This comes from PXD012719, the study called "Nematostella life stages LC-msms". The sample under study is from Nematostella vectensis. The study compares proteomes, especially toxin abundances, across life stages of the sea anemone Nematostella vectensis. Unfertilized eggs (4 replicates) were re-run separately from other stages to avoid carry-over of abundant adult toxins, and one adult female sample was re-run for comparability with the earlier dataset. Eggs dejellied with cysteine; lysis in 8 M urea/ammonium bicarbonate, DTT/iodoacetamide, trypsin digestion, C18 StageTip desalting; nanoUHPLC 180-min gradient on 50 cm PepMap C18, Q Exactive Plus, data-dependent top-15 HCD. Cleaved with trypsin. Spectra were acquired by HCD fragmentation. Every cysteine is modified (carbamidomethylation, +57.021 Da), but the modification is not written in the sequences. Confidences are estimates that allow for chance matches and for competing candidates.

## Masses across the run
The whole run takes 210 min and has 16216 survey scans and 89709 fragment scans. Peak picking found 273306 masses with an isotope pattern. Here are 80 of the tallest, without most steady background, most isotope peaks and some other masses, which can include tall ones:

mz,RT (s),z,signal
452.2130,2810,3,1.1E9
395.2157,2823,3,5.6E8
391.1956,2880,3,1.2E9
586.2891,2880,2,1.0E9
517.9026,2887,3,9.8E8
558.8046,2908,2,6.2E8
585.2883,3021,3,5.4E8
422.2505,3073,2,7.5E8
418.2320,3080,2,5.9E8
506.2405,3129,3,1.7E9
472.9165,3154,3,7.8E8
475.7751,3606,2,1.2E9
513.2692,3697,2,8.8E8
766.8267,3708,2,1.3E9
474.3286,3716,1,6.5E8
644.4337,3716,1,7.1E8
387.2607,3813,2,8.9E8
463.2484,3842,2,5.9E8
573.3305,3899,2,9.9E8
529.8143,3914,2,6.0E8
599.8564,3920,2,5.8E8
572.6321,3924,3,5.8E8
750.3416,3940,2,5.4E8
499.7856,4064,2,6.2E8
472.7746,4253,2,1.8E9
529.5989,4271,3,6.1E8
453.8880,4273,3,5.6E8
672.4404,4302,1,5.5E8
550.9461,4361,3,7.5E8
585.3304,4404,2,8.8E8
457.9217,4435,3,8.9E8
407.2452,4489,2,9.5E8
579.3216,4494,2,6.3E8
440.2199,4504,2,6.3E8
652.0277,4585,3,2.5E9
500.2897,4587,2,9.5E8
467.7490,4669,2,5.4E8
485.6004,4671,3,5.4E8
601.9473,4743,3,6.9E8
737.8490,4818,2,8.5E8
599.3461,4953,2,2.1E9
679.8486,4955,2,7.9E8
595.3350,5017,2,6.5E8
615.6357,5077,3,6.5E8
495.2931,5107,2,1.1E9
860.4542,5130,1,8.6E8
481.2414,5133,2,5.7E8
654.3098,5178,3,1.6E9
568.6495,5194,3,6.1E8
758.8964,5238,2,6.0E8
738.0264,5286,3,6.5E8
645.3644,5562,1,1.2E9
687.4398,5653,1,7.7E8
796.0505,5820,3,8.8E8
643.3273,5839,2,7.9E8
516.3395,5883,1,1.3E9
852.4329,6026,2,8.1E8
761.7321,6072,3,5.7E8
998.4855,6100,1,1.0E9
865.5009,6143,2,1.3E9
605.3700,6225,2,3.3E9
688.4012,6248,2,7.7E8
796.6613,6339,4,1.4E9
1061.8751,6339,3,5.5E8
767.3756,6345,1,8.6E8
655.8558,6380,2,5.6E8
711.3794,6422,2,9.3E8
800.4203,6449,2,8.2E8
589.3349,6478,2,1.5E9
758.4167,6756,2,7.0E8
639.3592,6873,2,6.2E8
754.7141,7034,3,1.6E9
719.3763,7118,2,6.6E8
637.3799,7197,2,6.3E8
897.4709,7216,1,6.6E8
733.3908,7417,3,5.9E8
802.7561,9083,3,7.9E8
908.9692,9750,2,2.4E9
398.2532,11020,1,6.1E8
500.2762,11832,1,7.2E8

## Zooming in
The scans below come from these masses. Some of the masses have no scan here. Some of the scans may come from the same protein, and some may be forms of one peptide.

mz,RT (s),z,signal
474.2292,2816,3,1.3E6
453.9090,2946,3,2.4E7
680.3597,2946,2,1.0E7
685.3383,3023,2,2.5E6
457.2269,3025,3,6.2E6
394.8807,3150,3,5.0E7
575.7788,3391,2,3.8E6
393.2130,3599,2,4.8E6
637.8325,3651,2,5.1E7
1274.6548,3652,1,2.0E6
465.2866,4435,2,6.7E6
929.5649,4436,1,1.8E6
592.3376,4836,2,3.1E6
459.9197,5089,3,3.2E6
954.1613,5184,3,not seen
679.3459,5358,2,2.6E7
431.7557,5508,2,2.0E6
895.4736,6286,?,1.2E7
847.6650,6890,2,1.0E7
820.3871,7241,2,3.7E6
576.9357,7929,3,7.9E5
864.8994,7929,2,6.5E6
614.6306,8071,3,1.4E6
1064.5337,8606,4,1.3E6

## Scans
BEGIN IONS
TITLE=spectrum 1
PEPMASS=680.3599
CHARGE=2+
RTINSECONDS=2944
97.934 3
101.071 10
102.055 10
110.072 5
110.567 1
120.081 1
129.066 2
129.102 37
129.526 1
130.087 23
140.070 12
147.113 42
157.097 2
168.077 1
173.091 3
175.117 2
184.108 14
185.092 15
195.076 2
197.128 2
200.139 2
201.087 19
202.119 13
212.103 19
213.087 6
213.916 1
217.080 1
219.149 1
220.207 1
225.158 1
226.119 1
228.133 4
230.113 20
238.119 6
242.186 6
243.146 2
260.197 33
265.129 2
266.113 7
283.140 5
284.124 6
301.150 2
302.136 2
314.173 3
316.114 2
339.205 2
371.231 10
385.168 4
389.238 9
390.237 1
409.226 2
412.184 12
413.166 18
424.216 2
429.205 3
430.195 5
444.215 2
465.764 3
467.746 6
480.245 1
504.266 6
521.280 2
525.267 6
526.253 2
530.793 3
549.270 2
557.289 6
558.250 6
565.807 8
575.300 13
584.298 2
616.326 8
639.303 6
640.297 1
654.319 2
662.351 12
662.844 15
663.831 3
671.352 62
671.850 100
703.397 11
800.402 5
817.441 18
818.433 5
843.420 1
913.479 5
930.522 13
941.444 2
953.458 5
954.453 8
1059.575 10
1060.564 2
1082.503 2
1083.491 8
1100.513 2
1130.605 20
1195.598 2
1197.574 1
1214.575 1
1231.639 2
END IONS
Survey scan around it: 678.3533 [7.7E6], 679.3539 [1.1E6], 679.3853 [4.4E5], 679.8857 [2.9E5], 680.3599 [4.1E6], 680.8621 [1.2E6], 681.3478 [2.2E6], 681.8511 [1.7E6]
Possible identities:
- QTAELNKADELK [99%]
Fragment ions:
  101.071 a1
  102.055 imm E
  129.102 y1-H2O
  130.087 y1-NH3
  147.113 y1
  173.091 internal TA
  200.139 internal KA
  201.087 internal AE
  202.119 a2
  212.103 b2-H2O
  213.087 b2-NH3
  228.133 internal LN
  230.113 b2
  242.186 y2-H2O
  243.146 internal NK
  260.197 y2
  283.140 b3-H2O
  284.124 b3-NH3
  301.150 b3
  302.136 internal TAE
  314.173 internal AEL
  316.114 internal ADE
  371.231 y3-H2O
  389.238 y3
  409.226 y7(2+)
  412.184 b4-H2O
  413.166 b4-NH3
  430.195 b4
  465.764 y8(2+)
  504.266 y4
  521.280 y9-H2O(2+)
  525.267 b5-H2O
  526.253 b5-NH3
  557.289 y5-H2O
  565.807 y10(2+)
  575.300 y5
  616.326 y11(2+)
  639.303 b6-H2O
  640.297 b6-NH3
  671.352 precursor-H2O(2+)
  671.850 precursor-NH3(2+)
  703.397 y6
  800.402 y7-NH3
  817.441 y7
  930.522 y8
  953.458 b9-H2O
  954.453 b9-NH3
  1059.575 y9
  1082.503 b10-H2O
  1083.491 b10-NH3
  1100.513 b10
  1130.605 y10
  1195.598 b11-H2O
  1231.639 y11

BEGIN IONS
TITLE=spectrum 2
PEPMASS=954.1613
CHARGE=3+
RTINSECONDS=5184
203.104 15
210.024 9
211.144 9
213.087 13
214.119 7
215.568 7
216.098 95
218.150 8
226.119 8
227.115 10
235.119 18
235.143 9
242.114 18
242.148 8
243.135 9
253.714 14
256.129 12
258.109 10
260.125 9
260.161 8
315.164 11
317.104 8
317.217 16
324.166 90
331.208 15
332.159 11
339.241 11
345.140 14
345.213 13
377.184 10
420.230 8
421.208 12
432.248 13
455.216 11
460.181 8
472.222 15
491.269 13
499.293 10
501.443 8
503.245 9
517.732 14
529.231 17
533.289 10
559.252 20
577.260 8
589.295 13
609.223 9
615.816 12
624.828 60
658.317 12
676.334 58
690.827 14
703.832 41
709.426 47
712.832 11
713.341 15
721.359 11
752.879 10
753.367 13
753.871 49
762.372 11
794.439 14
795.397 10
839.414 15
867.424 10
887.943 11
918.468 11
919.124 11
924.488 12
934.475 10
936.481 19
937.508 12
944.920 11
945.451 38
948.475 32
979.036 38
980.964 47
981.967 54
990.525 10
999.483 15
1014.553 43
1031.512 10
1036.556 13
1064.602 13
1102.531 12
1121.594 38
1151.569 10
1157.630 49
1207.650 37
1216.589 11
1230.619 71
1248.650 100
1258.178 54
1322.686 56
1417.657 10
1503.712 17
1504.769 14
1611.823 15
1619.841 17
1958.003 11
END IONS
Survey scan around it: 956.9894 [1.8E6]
Possible identities:
- SQETTADVAPIKGEALPDLEYAKDVAK at M+1 [90%]
Fragment ions:
  216.098 b2
  218.150 y2
  258.109 internal GEA
  315.164 internal KGE
  317.217 y3
  339.241 internal PIK
  345.140 b3
  432.248 y4
  455.216 internal PDLE
  529.231 b5-H2O
  615.816 y11-H2O(2+)
  624.828 y11(2+)
  794.439 y7
  979.036 y18(2+)
  1014.553 y19(2+)
  1036.556 y9
  1121.594 y21(2+)
  1207.650 y23(2+)
  1248.650 y11
  1258.178 y24(2+)
  1322.686 y25(2+)
  1611.823 b16

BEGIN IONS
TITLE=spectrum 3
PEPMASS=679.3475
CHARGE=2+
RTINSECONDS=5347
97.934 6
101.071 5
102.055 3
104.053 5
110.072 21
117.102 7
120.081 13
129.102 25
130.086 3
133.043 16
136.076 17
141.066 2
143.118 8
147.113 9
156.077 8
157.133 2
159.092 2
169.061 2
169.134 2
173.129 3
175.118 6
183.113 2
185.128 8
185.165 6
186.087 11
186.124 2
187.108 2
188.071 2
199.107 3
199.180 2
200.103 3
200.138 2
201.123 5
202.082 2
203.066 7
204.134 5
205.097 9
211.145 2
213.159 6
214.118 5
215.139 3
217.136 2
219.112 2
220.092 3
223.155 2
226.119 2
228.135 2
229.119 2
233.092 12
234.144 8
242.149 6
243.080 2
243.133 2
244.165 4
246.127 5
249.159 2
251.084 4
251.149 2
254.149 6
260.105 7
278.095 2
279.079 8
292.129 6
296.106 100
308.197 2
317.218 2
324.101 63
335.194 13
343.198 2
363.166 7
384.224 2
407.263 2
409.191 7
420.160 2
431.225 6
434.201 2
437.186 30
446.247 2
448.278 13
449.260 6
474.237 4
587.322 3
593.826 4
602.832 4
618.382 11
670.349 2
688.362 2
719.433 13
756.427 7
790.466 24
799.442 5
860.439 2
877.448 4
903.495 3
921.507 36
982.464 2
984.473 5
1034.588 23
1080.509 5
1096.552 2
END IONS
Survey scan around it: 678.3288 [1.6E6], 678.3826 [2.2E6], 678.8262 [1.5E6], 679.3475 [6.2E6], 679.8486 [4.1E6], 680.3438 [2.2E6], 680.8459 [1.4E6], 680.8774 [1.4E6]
Possible identities:
- CYIMATGILTSK [99%]
Fragment ions:
  104.053 imm M
  129.102 y1-H2O
  130.086 y1-NH3
  133.043 a1
  136.076 imm Y
  147.113 y1
  215.139 internal LT
  234.144 y2
  296.106 a2
  324.101 b2
  335.194 y3
  343.198 internal ATGI
  409.191 a3
  437.186 b3
  448.278 y4
  618.382 y6
  670.349 precursor-H2O(2+)
  719.433 y7
  790.466 y8
  903.495 y9-H2O
  921.507 y9
  1034.588 y10

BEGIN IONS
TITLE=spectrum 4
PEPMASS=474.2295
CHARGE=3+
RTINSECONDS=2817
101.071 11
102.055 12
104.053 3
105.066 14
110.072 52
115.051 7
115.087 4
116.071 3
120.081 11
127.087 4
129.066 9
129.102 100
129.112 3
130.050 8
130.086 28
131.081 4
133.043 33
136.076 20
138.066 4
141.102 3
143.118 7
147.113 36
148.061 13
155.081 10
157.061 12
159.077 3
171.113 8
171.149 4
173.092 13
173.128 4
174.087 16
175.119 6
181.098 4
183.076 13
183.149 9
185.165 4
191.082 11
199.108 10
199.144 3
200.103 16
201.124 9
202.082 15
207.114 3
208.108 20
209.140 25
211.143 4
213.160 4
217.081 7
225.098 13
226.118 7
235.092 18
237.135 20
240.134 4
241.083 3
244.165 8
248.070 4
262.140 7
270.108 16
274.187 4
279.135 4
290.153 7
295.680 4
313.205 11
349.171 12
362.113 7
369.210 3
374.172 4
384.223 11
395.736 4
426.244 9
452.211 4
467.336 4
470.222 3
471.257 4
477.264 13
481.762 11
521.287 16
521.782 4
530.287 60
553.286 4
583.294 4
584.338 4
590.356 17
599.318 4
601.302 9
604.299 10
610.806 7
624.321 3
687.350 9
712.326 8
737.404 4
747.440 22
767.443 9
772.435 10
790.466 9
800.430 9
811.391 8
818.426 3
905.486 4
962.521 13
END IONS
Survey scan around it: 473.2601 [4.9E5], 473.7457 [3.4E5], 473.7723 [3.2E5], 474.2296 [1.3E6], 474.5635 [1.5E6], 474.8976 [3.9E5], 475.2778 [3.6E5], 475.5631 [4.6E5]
Possible identities:
- SNPCLGLGVSSSDK [50%]
Fragment ions:
  129.102 y1-H2O
  130.086 y1-NH3
  133.043 imm C(cam)
  147.113 y1
  174.087 a2
  202.082 b2
  262.140 y2
  349.171 y3
  481.762 y10(2+)
  601.302 y12-H2O(2+)
  604.299 y6-H2O
  962.521 y10

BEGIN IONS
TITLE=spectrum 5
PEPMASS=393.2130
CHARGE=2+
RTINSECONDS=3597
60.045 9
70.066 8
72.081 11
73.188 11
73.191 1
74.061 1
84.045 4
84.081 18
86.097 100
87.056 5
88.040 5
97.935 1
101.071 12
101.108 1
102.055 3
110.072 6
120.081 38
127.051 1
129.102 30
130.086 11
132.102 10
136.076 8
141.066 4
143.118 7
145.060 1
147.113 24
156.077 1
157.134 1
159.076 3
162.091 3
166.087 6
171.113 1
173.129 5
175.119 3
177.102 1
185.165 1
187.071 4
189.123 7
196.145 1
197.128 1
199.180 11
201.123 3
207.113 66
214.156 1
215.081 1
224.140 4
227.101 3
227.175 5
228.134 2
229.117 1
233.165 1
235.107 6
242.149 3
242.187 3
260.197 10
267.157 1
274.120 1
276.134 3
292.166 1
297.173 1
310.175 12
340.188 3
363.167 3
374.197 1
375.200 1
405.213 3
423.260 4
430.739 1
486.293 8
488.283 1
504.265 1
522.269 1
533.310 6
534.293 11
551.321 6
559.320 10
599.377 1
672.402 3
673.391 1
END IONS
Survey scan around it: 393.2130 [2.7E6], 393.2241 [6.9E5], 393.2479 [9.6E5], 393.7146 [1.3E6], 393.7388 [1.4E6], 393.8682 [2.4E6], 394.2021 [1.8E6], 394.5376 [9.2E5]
Possible identities:
- SFIGAYK [40%]
Fragment ions:
  60.045 a1
  84.081 imm K-NH3
  86.097 imm L/I
  101.108 imm K
  120.081 imm F
  129.102 y1-H2O
  130.086 y1-NH3
  136.076 imm Y
  143.118 internal IG-CO
  147.113 y1
  171.113 internal IG
  207.113 a2
  235.107 b2
  242.149 internal IGA
  292.166 y2-H2O
  310.175 y2
  405.213 b4
  534.293 y5-NH3
  551.321 y5

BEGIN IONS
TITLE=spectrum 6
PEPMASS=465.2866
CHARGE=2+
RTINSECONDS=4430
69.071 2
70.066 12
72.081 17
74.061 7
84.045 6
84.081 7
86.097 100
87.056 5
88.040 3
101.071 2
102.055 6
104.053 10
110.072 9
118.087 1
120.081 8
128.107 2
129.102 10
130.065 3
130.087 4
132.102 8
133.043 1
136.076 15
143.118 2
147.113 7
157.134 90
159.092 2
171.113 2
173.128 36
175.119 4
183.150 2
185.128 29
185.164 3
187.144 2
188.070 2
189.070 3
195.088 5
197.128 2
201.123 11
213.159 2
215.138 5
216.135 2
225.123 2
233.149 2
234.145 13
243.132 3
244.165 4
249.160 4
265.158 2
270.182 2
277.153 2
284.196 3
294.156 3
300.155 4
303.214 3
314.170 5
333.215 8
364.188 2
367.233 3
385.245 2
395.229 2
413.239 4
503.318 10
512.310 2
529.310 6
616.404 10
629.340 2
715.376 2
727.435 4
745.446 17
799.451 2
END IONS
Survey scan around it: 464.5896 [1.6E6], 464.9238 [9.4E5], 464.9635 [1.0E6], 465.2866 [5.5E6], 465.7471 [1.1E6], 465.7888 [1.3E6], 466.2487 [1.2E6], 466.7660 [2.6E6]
Possible identities:
- AIELGLVSK [99%]
Fragment ions:
  72.081 imm V
  84.045 imm E-H2O
  84.081 imm K-NH3
  86.097 imm L/I
  102.055 imm E
  129.102 y1-H2O
  130.087 y1-NH3
  143.118 internal LG-CO
  147.113 y1
  157.134 a2
  171.113 internal LG
  185.128 b2
  185.164 internal LV-CO
  213.159 internal LV
  215.138 y4-NH3(2+)
  216.135 y2-H2O
  225.123 internal IE-H2O
  234.145 y2
  243.132 internal IE
  270.182 internal GLV
  284.196 internal LGL
  300.155 internal ELG
  314.170 b3
  333.215 y3
  413.239 internal IELG
  503.318 y5
  616.404 y6
  727.435 y7-H2O
  745.446 y7

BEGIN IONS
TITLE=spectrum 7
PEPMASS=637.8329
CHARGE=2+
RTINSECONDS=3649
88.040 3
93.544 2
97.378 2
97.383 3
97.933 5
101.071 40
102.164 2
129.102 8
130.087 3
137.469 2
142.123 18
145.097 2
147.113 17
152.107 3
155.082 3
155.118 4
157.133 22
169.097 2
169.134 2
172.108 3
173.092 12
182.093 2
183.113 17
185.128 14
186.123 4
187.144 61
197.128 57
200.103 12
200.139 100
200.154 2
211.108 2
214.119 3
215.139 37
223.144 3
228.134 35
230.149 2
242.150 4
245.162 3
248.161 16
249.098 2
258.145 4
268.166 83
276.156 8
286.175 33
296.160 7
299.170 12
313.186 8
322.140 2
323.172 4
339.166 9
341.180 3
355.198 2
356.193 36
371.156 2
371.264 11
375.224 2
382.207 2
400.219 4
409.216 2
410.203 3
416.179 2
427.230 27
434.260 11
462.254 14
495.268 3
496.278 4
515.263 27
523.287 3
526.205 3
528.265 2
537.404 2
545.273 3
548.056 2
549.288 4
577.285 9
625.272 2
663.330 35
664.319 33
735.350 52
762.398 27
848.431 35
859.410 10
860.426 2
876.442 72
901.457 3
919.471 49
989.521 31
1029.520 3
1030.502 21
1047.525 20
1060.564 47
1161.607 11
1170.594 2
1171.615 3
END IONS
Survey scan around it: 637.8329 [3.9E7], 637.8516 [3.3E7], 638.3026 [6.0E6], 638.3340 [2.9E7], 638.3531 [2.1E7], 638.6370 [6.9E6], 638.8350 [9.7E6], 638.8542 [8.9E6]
Possible identities:
- NLQAIASDSVEK [99%]
Fragment ions:
  88.040 imm D
  101.071 imm Q
  129.102 y1-H2O
  130.087 y1-NH3
  147.113 y1
  200.139 a2
  211.108 b2-NH3
  228.134 b2
  258.145 y2-H2O
  276.156 y2
  313.186 internal LQA
  339.166 b3-NH3
  356.193 b3
  375.224 y3
  409.216 b4-H2O
  410.203 b4-NH3
  427.230 b4
  462.254 y4
  515.263 y10-H2O(2+)
  523.287 b5-NH3
  577.285 y5
  664.319 y6
  735.350 y7
  848.431 y8
  901.457 y9-H2O
  919.471 y9
  1029.520 y10-H2O
  1030.502 y10-NH3
  1047.525 y10

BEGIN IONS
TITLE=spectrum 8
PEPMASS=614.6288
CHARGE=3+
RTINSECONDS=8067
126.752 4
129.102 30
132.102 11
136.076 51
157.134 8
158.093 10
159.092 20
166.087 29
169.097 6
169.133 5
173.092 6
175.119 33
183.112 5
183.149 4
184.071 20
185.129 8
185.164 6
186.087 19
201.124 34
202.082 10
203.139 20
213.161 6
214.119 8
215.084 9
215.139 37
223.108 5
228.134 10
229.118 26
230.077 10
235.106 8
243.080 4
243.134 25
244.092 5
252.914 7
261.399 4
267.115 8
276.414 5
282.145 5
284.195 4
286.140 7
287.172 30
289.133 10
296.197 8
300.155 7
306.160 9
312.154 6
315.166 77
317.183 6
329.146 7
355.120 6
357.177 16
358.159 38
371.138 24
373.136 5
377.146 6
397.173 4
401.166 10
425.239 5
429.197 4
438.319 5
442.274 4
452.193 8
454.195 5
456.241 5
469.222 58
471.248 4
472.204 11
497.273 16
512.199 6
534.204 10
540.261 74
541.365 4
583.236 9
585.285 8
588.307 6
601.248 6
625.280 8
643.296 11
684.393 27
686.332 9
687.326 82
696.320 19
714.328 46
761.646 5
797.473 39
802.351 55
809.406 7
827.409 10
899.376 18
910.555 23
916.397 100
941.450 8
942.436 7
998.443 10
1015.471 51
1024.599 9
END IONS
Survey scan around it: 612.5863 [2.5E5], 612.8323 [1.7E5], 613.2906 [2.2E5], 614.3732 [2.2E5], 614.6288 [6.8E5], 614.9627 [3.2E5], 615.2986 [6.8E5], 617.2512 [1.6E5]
Possible identities:
- LEDLGDAIVNDFAYMR [99%]
Fragment ions:
  136.076 imm Y
  157.134 internal AI-CO
  158.093 y1-NH3
  175.119 y1
  185.129 internal AI
  185.164 internal IV-CO
  201.124 internal DL-CO
  202.082 internal ND-CO
  213.161 internal IV
  214.119 internal VN
  215.139 a2
  229.118 internal DL
  230.077 internal ND
  235.106 internal AY
  243.134 b2
  244.092 internal GDA
  284.195 internal AIV
  286.140 internal DLG
  289.133 y2-NH3
  300.155 internal DAI
  306.160 y2
  329.146 internal VND
  357.177 internal LGDA
  358.159 b3
  377.146 internal NDF
  401.166 internal DLGD
  452.193 y3-NH3
  469.222 y3
  471.248 b4
  540.261 y4
  625.280 b6-H2O
  643.296 b6
  686.332 y12(2+)
  687.326 y5
  696.320 b7-H2O
  714.328 b7
  802.351 y6
  809.406 b8-H2O
  827.409 b8
  899.376 y7-NH3
  916.397 y7
  998.443 y8-NH3
  1015.471 y8

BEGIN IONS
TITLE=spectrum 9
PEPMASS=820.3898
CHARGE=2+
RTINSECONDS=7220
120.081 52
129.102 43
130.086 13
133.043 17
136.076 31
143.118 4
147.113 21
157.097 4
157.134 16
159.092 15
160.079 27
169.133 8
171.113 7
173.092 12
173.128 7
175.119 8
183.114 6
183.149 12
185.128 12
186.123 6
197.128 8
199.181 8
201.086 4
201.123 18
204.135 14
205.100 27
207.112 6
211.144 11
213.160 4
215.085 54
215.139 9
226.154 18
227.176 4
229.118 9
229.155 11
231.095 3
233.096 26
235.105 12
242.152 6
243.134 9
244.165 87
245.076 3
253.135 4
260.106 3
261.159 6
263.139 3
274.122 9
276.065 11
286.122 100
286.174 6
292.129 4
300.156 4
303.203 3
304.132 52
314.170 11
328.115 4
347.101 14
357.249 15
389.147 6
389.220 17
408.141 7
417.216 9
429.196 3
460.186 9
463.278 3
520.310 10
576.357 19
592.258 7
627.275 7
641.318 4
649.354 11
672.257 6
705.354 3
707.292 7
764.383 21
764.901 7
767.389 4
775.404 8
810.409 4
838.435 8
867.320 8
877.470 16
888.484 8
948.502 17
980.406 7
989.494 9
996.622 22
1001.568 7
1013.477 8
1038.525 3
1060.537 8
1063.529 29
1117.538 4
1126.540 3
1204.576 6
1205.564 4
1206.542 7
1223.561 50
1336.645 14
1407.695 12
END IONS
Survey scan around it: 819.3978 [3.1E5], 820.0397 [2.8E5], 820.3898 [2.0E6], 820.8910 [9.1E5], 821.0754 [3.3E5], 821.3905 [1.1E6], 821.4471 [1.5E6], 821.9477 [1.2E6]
Possible identities:
- MTALCDAIDEYLPK [99%]
Fragment ions:
  129.102 y1-H2O
  130.086 y1-NH3
  133.043 imm C(cam)
  136.076 imm Y
  147.113 y1
  157.134 internal AL-CO
  173.092 internal TA
  183.149 internal LP-CO
  185.128 internal AL
  201.123 internal ID-CO
  205.100 a2
  211.144 internal LP
  215.085 b2-H2O
  226.154 y2-H2O
  229.118 internal ID
  233.096 b2
  244.165 y2
  245.076 internal DE
  274.122 internal LC
  276.065 internal CD
  286.122 b3-H2O
  286.174 internal TAL
  300.156 internal DAI
  304.132 b3
  347.101 internal CDA
  357.249 y3
  389.147 internal LCD
  389.220 a4
  408.141 internal DEY
  417.216 b4
  429.196 internal AIDE
  460.186 internal ALCD
  520.310 y4
  649.354 y5
  764.383 y6
  877.470 y7
  948.502 y8
  1063.529 y9
  1206.542 y10-NH3
  1223.561 y10
  1336.645 y11

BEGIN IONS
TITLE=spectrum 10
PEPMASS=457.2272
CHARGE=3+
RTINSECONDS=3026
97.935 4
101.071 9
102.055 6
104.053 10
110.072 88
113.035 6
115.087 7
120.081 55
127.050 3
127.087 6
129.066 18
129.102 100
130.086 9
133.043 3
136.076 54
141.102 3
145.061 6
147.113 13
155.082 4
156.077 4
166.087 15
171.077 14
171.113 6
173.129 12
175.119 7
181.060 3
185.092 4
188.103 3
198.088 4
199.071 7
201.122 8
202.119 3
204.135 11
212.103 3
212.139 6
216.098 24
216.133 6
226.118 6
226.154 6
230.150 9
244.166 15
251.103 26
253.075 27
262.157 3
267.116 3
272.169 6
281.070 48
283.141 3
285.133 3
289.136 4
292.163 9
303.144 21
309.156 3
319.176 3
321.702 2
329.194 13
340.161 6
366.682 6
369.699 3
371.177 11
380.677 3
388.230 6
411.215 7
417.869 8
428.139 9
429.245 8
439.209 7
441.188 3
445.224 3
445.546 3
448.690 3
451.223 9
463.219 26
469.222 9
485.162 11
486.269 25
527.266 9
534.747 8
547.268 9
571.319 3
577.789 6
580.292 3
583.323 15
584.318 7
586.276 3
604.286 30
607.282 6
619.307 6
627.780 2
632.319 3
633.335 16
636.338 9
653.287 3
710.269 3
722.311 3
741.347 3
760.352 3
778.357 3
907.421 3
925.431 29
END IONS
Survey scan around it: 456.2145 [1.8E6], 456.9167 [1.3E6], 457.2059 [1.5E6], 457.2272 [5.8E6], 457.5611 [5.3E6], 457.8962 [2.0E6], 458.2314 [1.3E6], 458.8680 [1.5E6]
Possible identities:
- TNTKPSHGPFHF [99%]
Fragment ions:
  110.072 imm H
  120.081 imm F
  166.087 y1
  188.103 a2
  198.088 b2-H2O
  199.071 b2-NH3
  216.098 b2
  285.133 y2-H2O
  303.144 y2
  371.177 y6(2+)
  439.209 internal HGPF
  451.223 precursor-H2O(3+)
  463.219 y8(2+)
  527.266 y9(2+)
  547.268 y4
  577.789 y10(2+)
  604.286 y5
  741.347 y6
  907.421 y8-H2O
  925.431 y8

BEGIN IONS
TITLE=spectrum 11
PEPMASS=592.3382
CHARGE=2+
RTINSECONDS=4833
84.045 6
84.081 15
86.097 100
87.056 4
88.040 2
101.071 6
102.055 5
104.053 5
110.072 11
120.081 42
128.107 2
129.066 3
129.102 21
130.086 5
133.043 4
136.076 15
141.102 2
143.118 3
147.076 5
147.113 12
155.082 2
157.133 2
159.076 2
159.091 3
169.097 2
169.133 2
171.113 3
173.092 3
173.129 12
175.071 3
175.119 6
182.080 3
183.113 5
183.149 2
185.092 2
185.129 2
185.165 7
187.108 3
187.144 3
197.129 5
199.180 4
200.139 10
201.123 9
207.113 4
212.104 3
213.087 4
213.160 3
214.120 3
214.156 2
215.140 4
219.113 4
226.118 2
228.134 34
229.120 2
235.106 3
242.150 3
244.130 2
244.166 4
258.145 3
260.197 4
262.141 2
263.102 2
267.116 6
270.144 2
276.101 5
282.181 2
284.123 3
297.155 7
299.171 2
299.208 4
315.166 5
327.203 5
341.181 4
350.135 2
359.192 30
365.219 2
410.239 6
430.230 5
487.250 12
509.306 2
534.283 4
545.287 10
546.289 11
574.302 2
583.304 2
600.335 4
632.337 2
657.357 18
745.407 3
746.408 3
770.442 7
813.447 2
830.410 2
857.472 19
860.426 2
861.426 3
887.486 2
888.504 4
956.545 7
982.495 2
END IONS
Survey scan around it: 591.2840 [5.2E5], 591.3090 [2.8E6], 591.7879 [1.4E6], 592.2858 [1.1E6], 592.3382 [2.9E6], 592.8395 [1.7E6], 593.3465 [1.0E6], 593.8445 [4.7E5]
Possible identities:
- GGIVSLGIGAPDK [99%]
Fragment ions:
  84.081 imm K-NH3
  86.097 imm L/I
  87.056 a2
  88.040 imm D
  101.071 internal GA-CO
  129.066 internal GA
  129.102 y1-H2O
  130.086 y1-NH3
  141.102 internal AP-CO
  143.118 internal GI-CO
  147.113 y1
  169.097 internal AP
  171.113 internal GI
  173.129 internal SL-CO
  183.113 internal SL-H2O
  185.092 internal PD-CO
  185.165 internal IV-CO
  187.108 internal VS
  200.139 a3
  201.123 internal SL
  213.087 internal PD
  213.160 internal IV
  226.118 internal GAP
  228.134 b3
  242.150 internal IGA
  244.130 y2-H2O
  258.145 internal SLG
  262.141 y2
  284.123 internal APD
  299.171 internal GIGA
  299.208 a4
  327.203 b4
  341.181 y3-H2O
  359.192 y3
  430.230 y4
  487.250 y5
  509.306 b6-H2O
  583.304 y6-NH3
  600.335 y6
  657.357 y7
  770.442 y8
  857.472 y9
  956.545 y10

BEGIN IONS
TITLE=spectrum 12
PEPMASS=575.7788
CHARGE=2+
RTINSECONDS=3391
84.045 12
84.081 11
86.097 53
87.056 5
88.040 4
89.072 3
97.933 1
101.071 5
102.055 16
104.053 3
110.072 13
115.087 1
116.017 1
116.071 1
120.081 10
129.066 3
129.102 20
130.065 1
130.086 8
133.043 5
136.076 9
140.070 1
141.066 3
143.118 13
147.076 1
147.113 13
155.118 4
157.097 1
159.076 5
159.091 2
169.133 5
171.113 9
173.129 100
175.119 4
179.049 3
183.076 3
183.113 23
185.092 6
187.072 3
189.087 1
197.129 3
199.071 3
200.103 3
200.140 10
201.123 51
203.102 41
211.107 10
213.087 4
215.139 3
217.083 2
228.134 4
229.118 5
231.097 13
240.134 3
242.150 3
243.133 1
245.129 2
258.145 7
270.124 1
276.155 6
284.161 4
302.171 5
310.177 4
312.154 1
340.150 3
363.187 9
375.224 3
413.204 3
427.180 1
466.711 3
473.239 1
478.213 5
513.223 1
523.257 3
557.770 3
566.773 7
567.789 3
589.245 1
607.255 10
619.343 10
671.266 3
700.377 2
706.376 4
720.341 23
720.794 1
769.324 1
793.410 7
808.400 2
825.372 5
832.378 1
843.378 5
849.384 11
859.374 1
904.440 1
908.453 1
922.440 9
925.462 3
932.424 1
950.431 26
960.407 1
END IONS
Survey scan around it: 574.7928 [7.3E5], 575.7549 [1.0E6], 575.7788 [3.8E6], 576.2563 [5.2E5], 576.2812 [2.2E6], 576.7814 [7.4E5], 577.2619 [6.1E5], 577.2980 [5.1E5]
Possible identities:
- SLTELEDSEK [99%]
Fragment ions:
  84.045 imm E-H2O
  84.081 imm K-NH3
  86.097 imm L/I
  88.040 imm D
  102.055 imm E
  129.102 y1-H2O
  130.086 y1-NH3
  147.113 y1
  173.129 a2
  183.113 b2-H2O
  189.087 internal SE-CO
  197.129 internal LT-H2O
  199.071 internal SE-H2O
  201.123 b2
  203.102 internal TE-CO
  213.087 internal TE-H2O
  215.139 internal LT
  217.083 internal SE
  231.097 internal TE
  243.133 internal EL
  258.145 y2-H2O
  276.155 y2
  284.161 b3-H2O
  302.171 b3
  363.187 y3
  413.204 b4-H2O
  466.711 y8-H2O(2+)
  478.213 y4
  523.257 y9-H2O(2+)
  566.773 precursor-H2O(2+)
  589.245 y5-H2O
  607.255 y5
  720.341 y6
  849.384 y7
  932.424 y8-H2O
  950.431 y8

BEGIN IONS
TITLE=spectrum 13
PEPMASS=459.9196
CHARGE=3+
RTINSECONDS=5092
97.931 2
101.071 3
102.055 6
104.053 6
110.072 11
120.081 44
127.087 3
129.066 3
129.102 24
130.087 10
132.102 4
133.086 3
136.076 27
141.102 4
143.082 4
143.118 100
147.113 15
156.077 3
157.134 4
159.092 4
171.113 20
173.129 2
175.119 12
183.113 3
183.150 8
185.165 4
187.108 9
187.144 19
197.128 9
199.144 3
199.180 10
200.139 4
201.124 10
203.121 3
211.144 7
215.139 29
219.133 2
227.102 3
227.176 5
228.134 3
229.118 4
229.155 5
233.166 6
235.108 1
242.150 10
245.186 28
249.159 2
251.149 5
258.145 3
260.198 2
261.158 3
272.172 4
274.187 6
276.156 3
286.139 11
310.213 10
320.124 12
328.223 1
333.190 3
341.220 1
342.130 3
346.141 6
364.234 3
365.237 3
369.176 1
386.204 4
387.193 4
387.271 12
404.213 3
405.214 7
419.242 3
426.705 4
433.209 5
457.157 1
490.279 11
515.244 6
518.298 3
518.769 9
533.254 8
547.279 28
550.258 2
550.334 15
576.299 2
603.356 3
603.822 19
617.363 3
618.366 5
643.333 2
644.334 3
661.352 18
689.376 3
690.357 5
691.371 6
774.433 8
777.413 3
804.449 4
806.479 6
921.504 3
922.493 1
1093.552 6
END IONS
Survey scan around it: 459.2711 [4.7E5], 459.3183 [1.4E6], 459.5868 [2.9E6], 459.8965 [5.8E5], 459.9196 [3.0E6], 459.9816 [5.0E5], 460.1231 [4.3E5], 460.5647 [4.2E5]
Possible identities:
- GIIGDFIKEQEK at M+1 [99%]
Fragment ions:
  101.071 imm Q
  102.055 imm E
  120.081 imm F
  129.102 y1-H2O
  130.087 y1-NH3
  143.118 a2
  147.113 y1
  171.113 b2
  258.145 y2-H2O
  276.156 y2
  286.139 internal IGD
  320.124 internal GDF
  341.220 b4
  386.204 y3-H2O
  404.213 y3
  433.209 internal IGDF
  515.244 y4-H2O
  518.298 internal FIKE
  518.769 y8(2+)
  533.254 y4
  547.279 y9(2+)
  603.822 y10(2+)
  661.352 y5
  774.433 y6
  921.504 y7
  1093.552 y9

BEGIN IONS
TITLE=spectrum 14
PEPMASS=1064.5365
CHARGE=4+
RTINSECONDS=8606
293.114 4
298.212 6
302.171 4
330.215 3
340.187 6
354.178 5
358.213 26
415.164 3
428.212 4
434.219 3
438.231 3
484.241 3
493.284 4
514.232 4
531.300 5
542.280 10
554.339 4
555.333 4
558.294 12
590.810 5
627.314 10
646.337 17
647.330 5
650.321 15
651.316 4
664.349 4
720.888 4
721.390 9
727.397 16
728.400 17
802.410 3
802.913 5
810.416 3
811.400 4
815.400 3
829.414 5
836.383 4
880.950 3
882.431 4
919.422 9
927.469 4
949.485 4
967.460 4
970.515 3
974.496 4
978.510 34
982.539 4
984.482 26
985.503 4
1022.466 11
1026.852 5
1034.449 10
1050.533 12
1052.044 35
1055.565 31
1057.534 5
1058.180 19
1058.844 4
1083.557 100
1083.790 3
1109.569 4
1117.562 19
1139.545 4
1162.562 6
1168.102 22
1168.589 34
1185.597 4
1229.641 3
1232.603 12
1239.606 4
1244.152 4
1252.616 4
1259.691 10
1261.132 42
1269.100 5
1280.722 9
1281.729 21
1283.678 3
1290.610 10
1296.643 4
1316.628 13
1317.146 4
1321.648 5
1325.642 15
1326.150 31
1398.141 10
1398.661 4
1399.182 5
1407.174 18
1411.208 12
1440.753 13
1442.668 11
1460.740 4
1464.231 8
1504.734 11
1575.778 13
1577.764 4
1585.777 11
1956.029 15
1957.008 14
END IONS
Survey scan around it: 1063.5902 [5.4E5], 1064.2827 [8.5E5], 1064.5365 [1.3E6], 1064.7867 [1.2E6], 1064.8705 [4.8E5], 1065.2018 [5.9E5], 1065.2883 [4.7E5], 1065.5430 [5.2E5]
Possible identities:
- NFLRDPPSGVPFLYEGETMFPVALATLQKDENLEQMR at M+2 [99%]
Fragment ions:
  293.114 internal YE
  358.213 internal PFL
  434.219 y3
  438.231 internal PPSGV
  484.241 b9-NH3(2+)
  531.300 b4
  542.280 b10(2+)
  590.810 b11(2+)
  646.337 b5
  650.321 internal PFLYE
  664.349 b12(2+)
  720.888 b13(2+)
  721.390 b13(2+)+i
  802.410 b14(2+)
  802.913 b14(2+)+i
  919.422 y7
  927.469 b8
  967.460 b9-NH3
  978.510 y17(2+)
  984.482 b9
  1034.449 y8
  1052.044 y18(2+)
  1055.565 a10
  1057.534 y27(3+)
  1083.557 b10
  1109.569 y29(3+)
  1117.562 y19(2+)
  1162.562 y9
  1168.102 y20(2+)
  1232.603 y21(2+)
  1252.616 y22-NH3(2+)
  1261.132 y22(2+)
  1290.610 y10
  1316.628 y23-H2O(2+)
  1317.146 y23-NH3(2+)
  1325.642 y23(2+)
  1326.150 y23(2+)+i
  1398.661 y24-NH3(2+)
  1407.174 y24(2+)
  1440.753 b13
  1504.734 y12
  1575.778 y13
  1585.777 y27(2+)
  1956.029 y17

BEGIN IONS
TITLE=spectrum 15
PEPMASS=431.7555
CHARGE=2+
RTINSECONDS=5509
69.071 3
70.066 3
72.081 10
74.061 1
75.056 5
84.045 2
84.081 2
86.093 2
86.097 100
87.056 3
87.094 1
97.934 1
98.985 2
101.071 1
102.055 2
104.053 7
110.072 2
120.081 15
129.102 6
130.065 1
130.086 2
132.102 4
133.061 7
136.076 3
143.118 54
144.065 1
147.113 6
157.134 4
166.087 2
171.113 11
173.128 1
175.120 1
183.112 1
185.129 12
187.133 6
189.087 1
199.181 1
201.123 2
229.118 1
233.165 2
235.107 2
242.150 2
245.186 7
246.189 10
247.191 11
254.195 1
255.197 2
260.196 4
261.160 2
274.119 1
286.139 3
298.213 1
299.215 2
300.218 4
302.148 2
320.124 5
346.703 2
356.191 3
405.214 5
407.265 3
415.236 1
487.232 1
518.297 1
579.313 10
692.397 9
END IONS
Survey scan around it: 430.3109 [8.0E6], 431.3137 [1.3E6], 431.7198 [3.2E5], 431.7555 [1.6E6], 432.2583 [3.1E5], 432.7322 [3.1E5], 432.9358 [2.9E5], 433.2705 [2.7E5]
Possible identities:
- GIIGDFIK [95%]
Fragment ions:
  84.081 imm K-NH3
  86.097 imm L/I
  120.081 imm F
  129.102 y1-H2O
  130.086 y1-NH3
  143.118 a2
  147.113 y1
  171.113 b2
  233.165 internal FI-CO
  260.196 y2
  261.160 internal FI
  286.139 internal IGD
  320.124 internal GDF
  346.703 y6(2+)
  407.265 y3
  579.313 y5
  692.397 y6

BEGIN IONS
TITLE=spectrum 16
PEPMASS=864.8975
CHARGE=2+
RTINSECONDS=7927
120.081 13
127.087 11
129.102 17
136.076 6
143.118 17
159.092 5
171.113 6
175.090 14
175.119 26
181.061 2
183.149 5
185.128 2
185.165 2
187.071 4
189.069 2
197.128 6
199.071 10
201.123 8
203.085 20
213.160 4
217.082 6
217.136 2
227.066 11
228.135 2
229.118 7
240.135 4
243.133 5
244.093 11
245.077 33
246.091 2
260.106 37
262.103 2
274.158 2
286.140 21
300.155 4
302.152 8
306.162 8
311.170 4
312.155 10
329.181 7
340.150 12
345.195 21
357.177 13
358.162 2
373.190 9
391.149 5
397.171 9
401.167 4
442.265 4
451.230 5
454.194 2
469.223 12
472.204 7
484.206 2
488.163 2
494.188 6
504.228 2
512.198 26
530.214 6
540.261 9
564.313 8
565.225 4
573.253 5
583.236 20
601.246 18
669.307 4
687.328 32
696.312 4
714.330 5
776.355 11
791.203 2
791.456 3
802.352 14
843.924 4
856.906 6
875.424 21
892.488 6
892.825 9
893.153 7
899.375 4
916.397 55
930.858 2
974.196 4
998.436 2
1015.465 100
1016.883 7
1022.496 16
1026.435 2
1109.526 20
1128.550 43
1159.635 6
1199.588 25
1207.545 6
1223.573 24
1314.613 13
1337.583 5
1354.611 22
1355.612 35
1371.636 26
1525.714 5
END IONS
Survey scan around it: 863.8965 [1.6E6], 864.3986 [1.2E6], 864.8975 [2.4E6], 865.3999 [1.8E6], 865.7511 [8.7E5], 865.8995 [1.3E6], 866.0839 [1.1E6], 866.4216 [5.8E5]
Relative to scan 8, this peptide measures about 113.08 Da lighter. The peaks in common include that scan's y1, y2, y3, y4, y5, y6, y7 and y8. Moved by the same mass: scan 8's b3 to 245.077 (b2 here), b4 to 358.162 (b3 here), b6 to 530.214 (b5 here), b7 to 601.246 (b6 here), b8 to 714.330 (b7 here).
Possible identities:
- EDLGDAIVNDFAYMR [99%]
Fragment ions:
  120.081 imm F
  136.076 imm Y
  143.118 internal LG-CO
  171.113 internal LG
  175.119 y1
  185.128 internal AI
  185.165 internal IV-CO
  187.071 internal DA
  201.123 internal DL-CO
  213.160 internal IV
  217.082 a2
  227.066 b2-H2O
  229.118 internal DL
  244.093 internal GDA
  245.077 b2
  286.140 internal DLG
  300.155 internal DAI
  306.162 y2
  340.150 b3-H2O
  357.177 internal LGDA
  358.162 b3
  397.171 b4-H2O
  401.167 internal DLGD
  469.223 y3
  512.198 b5-H2O
  530.214 b5
  540.261 y4
  573.253 a6
  583.236 b6-H2O
  601.246 b6
  687.328 y5
  714.330 b7
  802.352 y6
  899.375 y7-NH3
  916.397 y7
  998.436 y8-NH3
  1015.465 y8
  1128.550 y9
  1199.588 y10
  1314.613 y11
  1354.611 y12-NH3
  1355.612 y12-NH3+i
  1371.636 y12

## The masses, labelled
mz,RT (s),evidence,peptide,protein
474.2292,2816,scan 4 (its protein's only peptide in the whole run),SNPCLGLGVSSSDK (only a guess),"Uncharacterized protein (A7SMM9), if the peptide is right (rests on one peptide)"
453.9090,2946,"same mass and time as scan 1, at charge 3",QTAELNKADELK,Large ribosomal subunit protein uL13 (A7SBZ8)
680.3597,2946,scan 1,QTAELNKADELK,Large ribosomal subunit protein uL13 (A7SBZ8)
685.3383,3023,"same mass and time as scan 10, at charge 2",TNTKPSHGPFHF,Large ribosomal subunit protein uL13 (A7SBZ8)
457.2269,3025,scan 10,TNTKPSHGPFHF,Large ribosomal subunit protein uL13 (A7SBZ8)
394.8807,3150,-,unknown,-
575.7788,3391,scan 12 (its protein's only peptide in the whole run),SLTELEDSEK,Uncharacterized protein (A7SA12) (rests on one peptide)
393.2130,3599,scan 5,SFIGAYK (only a guess),"Calponin-homology (CH) domain-containing protein (A7RIX2), if the peptide is right"
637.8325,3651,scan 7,NLQAIASDSVEK,Calponin-homology (CH) domain-containing protein (A7RIX2)
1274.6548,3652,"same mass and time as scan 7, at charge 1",NLQAIASDSVEK,Calponin-homology (CH) domain-containing protein (A7RIX2)
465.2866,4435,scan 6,AIELGLVSK,Aminotransferase class I/classII large domain-containing protein (A7SL40)
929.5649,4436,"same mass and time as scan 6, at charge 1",AIELGLVSK,Aminotransferase class I/classII large domain-containing protein (A7SL40)
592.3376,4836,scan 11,GGIVSLGIGAPDK,Aminotransferase class I/classII large domain-containing protein (A7SL40)
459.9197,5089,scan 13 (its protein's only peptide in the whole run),GIIGDFIKEQEK at M+1,BSD domain-containing protein (A7SBU3) (rests on one peptide)
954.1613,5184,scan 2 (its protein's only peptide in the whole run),SQETTADVAPIKGEALPDLEYAKDVAK at M+1,BSD domain-containing protein (A7SBU3) (rests on one peptide)
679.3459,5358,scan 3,CYIMATGILTSK,Calponin-homology (CH) domain-containing protein (A7RIX2)
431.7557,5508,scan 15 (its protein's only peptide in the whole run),GIIGDFIK,BSD domain-containing protein (A7SBU3) (rests on one peptide)
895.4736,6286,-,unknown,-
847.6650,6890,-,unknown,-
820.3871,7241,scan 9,MTALCDAIDEYLPK,Aminotransferase class I/classII large domain-containing protein (A7SL40)
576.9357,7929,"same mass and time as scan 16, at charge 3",EDLGDAIVNDFAYMR,GOLD domain-containing protein (A7S4Z3)
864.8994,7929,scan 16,EDLGDAIVNDFAYMR,GOLD domain-containing protein (A7S4Z3)
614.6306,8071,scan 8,LEDLGDAIVNDFAYMR,GOLD domain-containing protein (A7S4Z3)
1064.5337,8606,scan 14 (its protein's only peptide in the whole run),NFLRDPPSGVPFLYEGETMFPVALATLQKDENLEQMR at M+2,BSD domain-containing protein (A7SBU3) (rests on one peptide)

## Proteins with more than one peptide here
- Scans 1 and 10: 2 peptides of Large ribosomal subunit protein uL13 (NEMVEDRAFT_v1g188032, A7SBZ8). These scans cover residues 62-73 and 179-190 of its 201 residues.
- Scans 2, 13, 14 and 15: 4 peptides of BSD domain-containing protein (NEMVEDRAFT_v1g244186, A7SBU3). These scans cover residues 42-68, 96-107 and 145-181 of its 364 residues.
- Scans 3 and 7: 2 peptides of Calponin-homology (CH) domain-containing protein (NEMVEDRAFT_v1g197793, A7RIX2). These scans cover residues 1509-1520 and 1655-1666 of its 1678 residues. Scan 5 may belong here too.
- Scans 6, 9 and 11: 3 peptides of Aminotransferase class I/classII large domain-containing protein (NEMVEDRAFT_v1g171781, A7SL40). These scans cover residues 14-26, 291-299 and 312-325 of its 407 residues.
- Scans 8 and 16: 2 peptides of GOLD domain-containing protein (NEMVEDRAFT_v1g185723, A7S4Z3). These scans cover residues 142-157 of its 207 residues.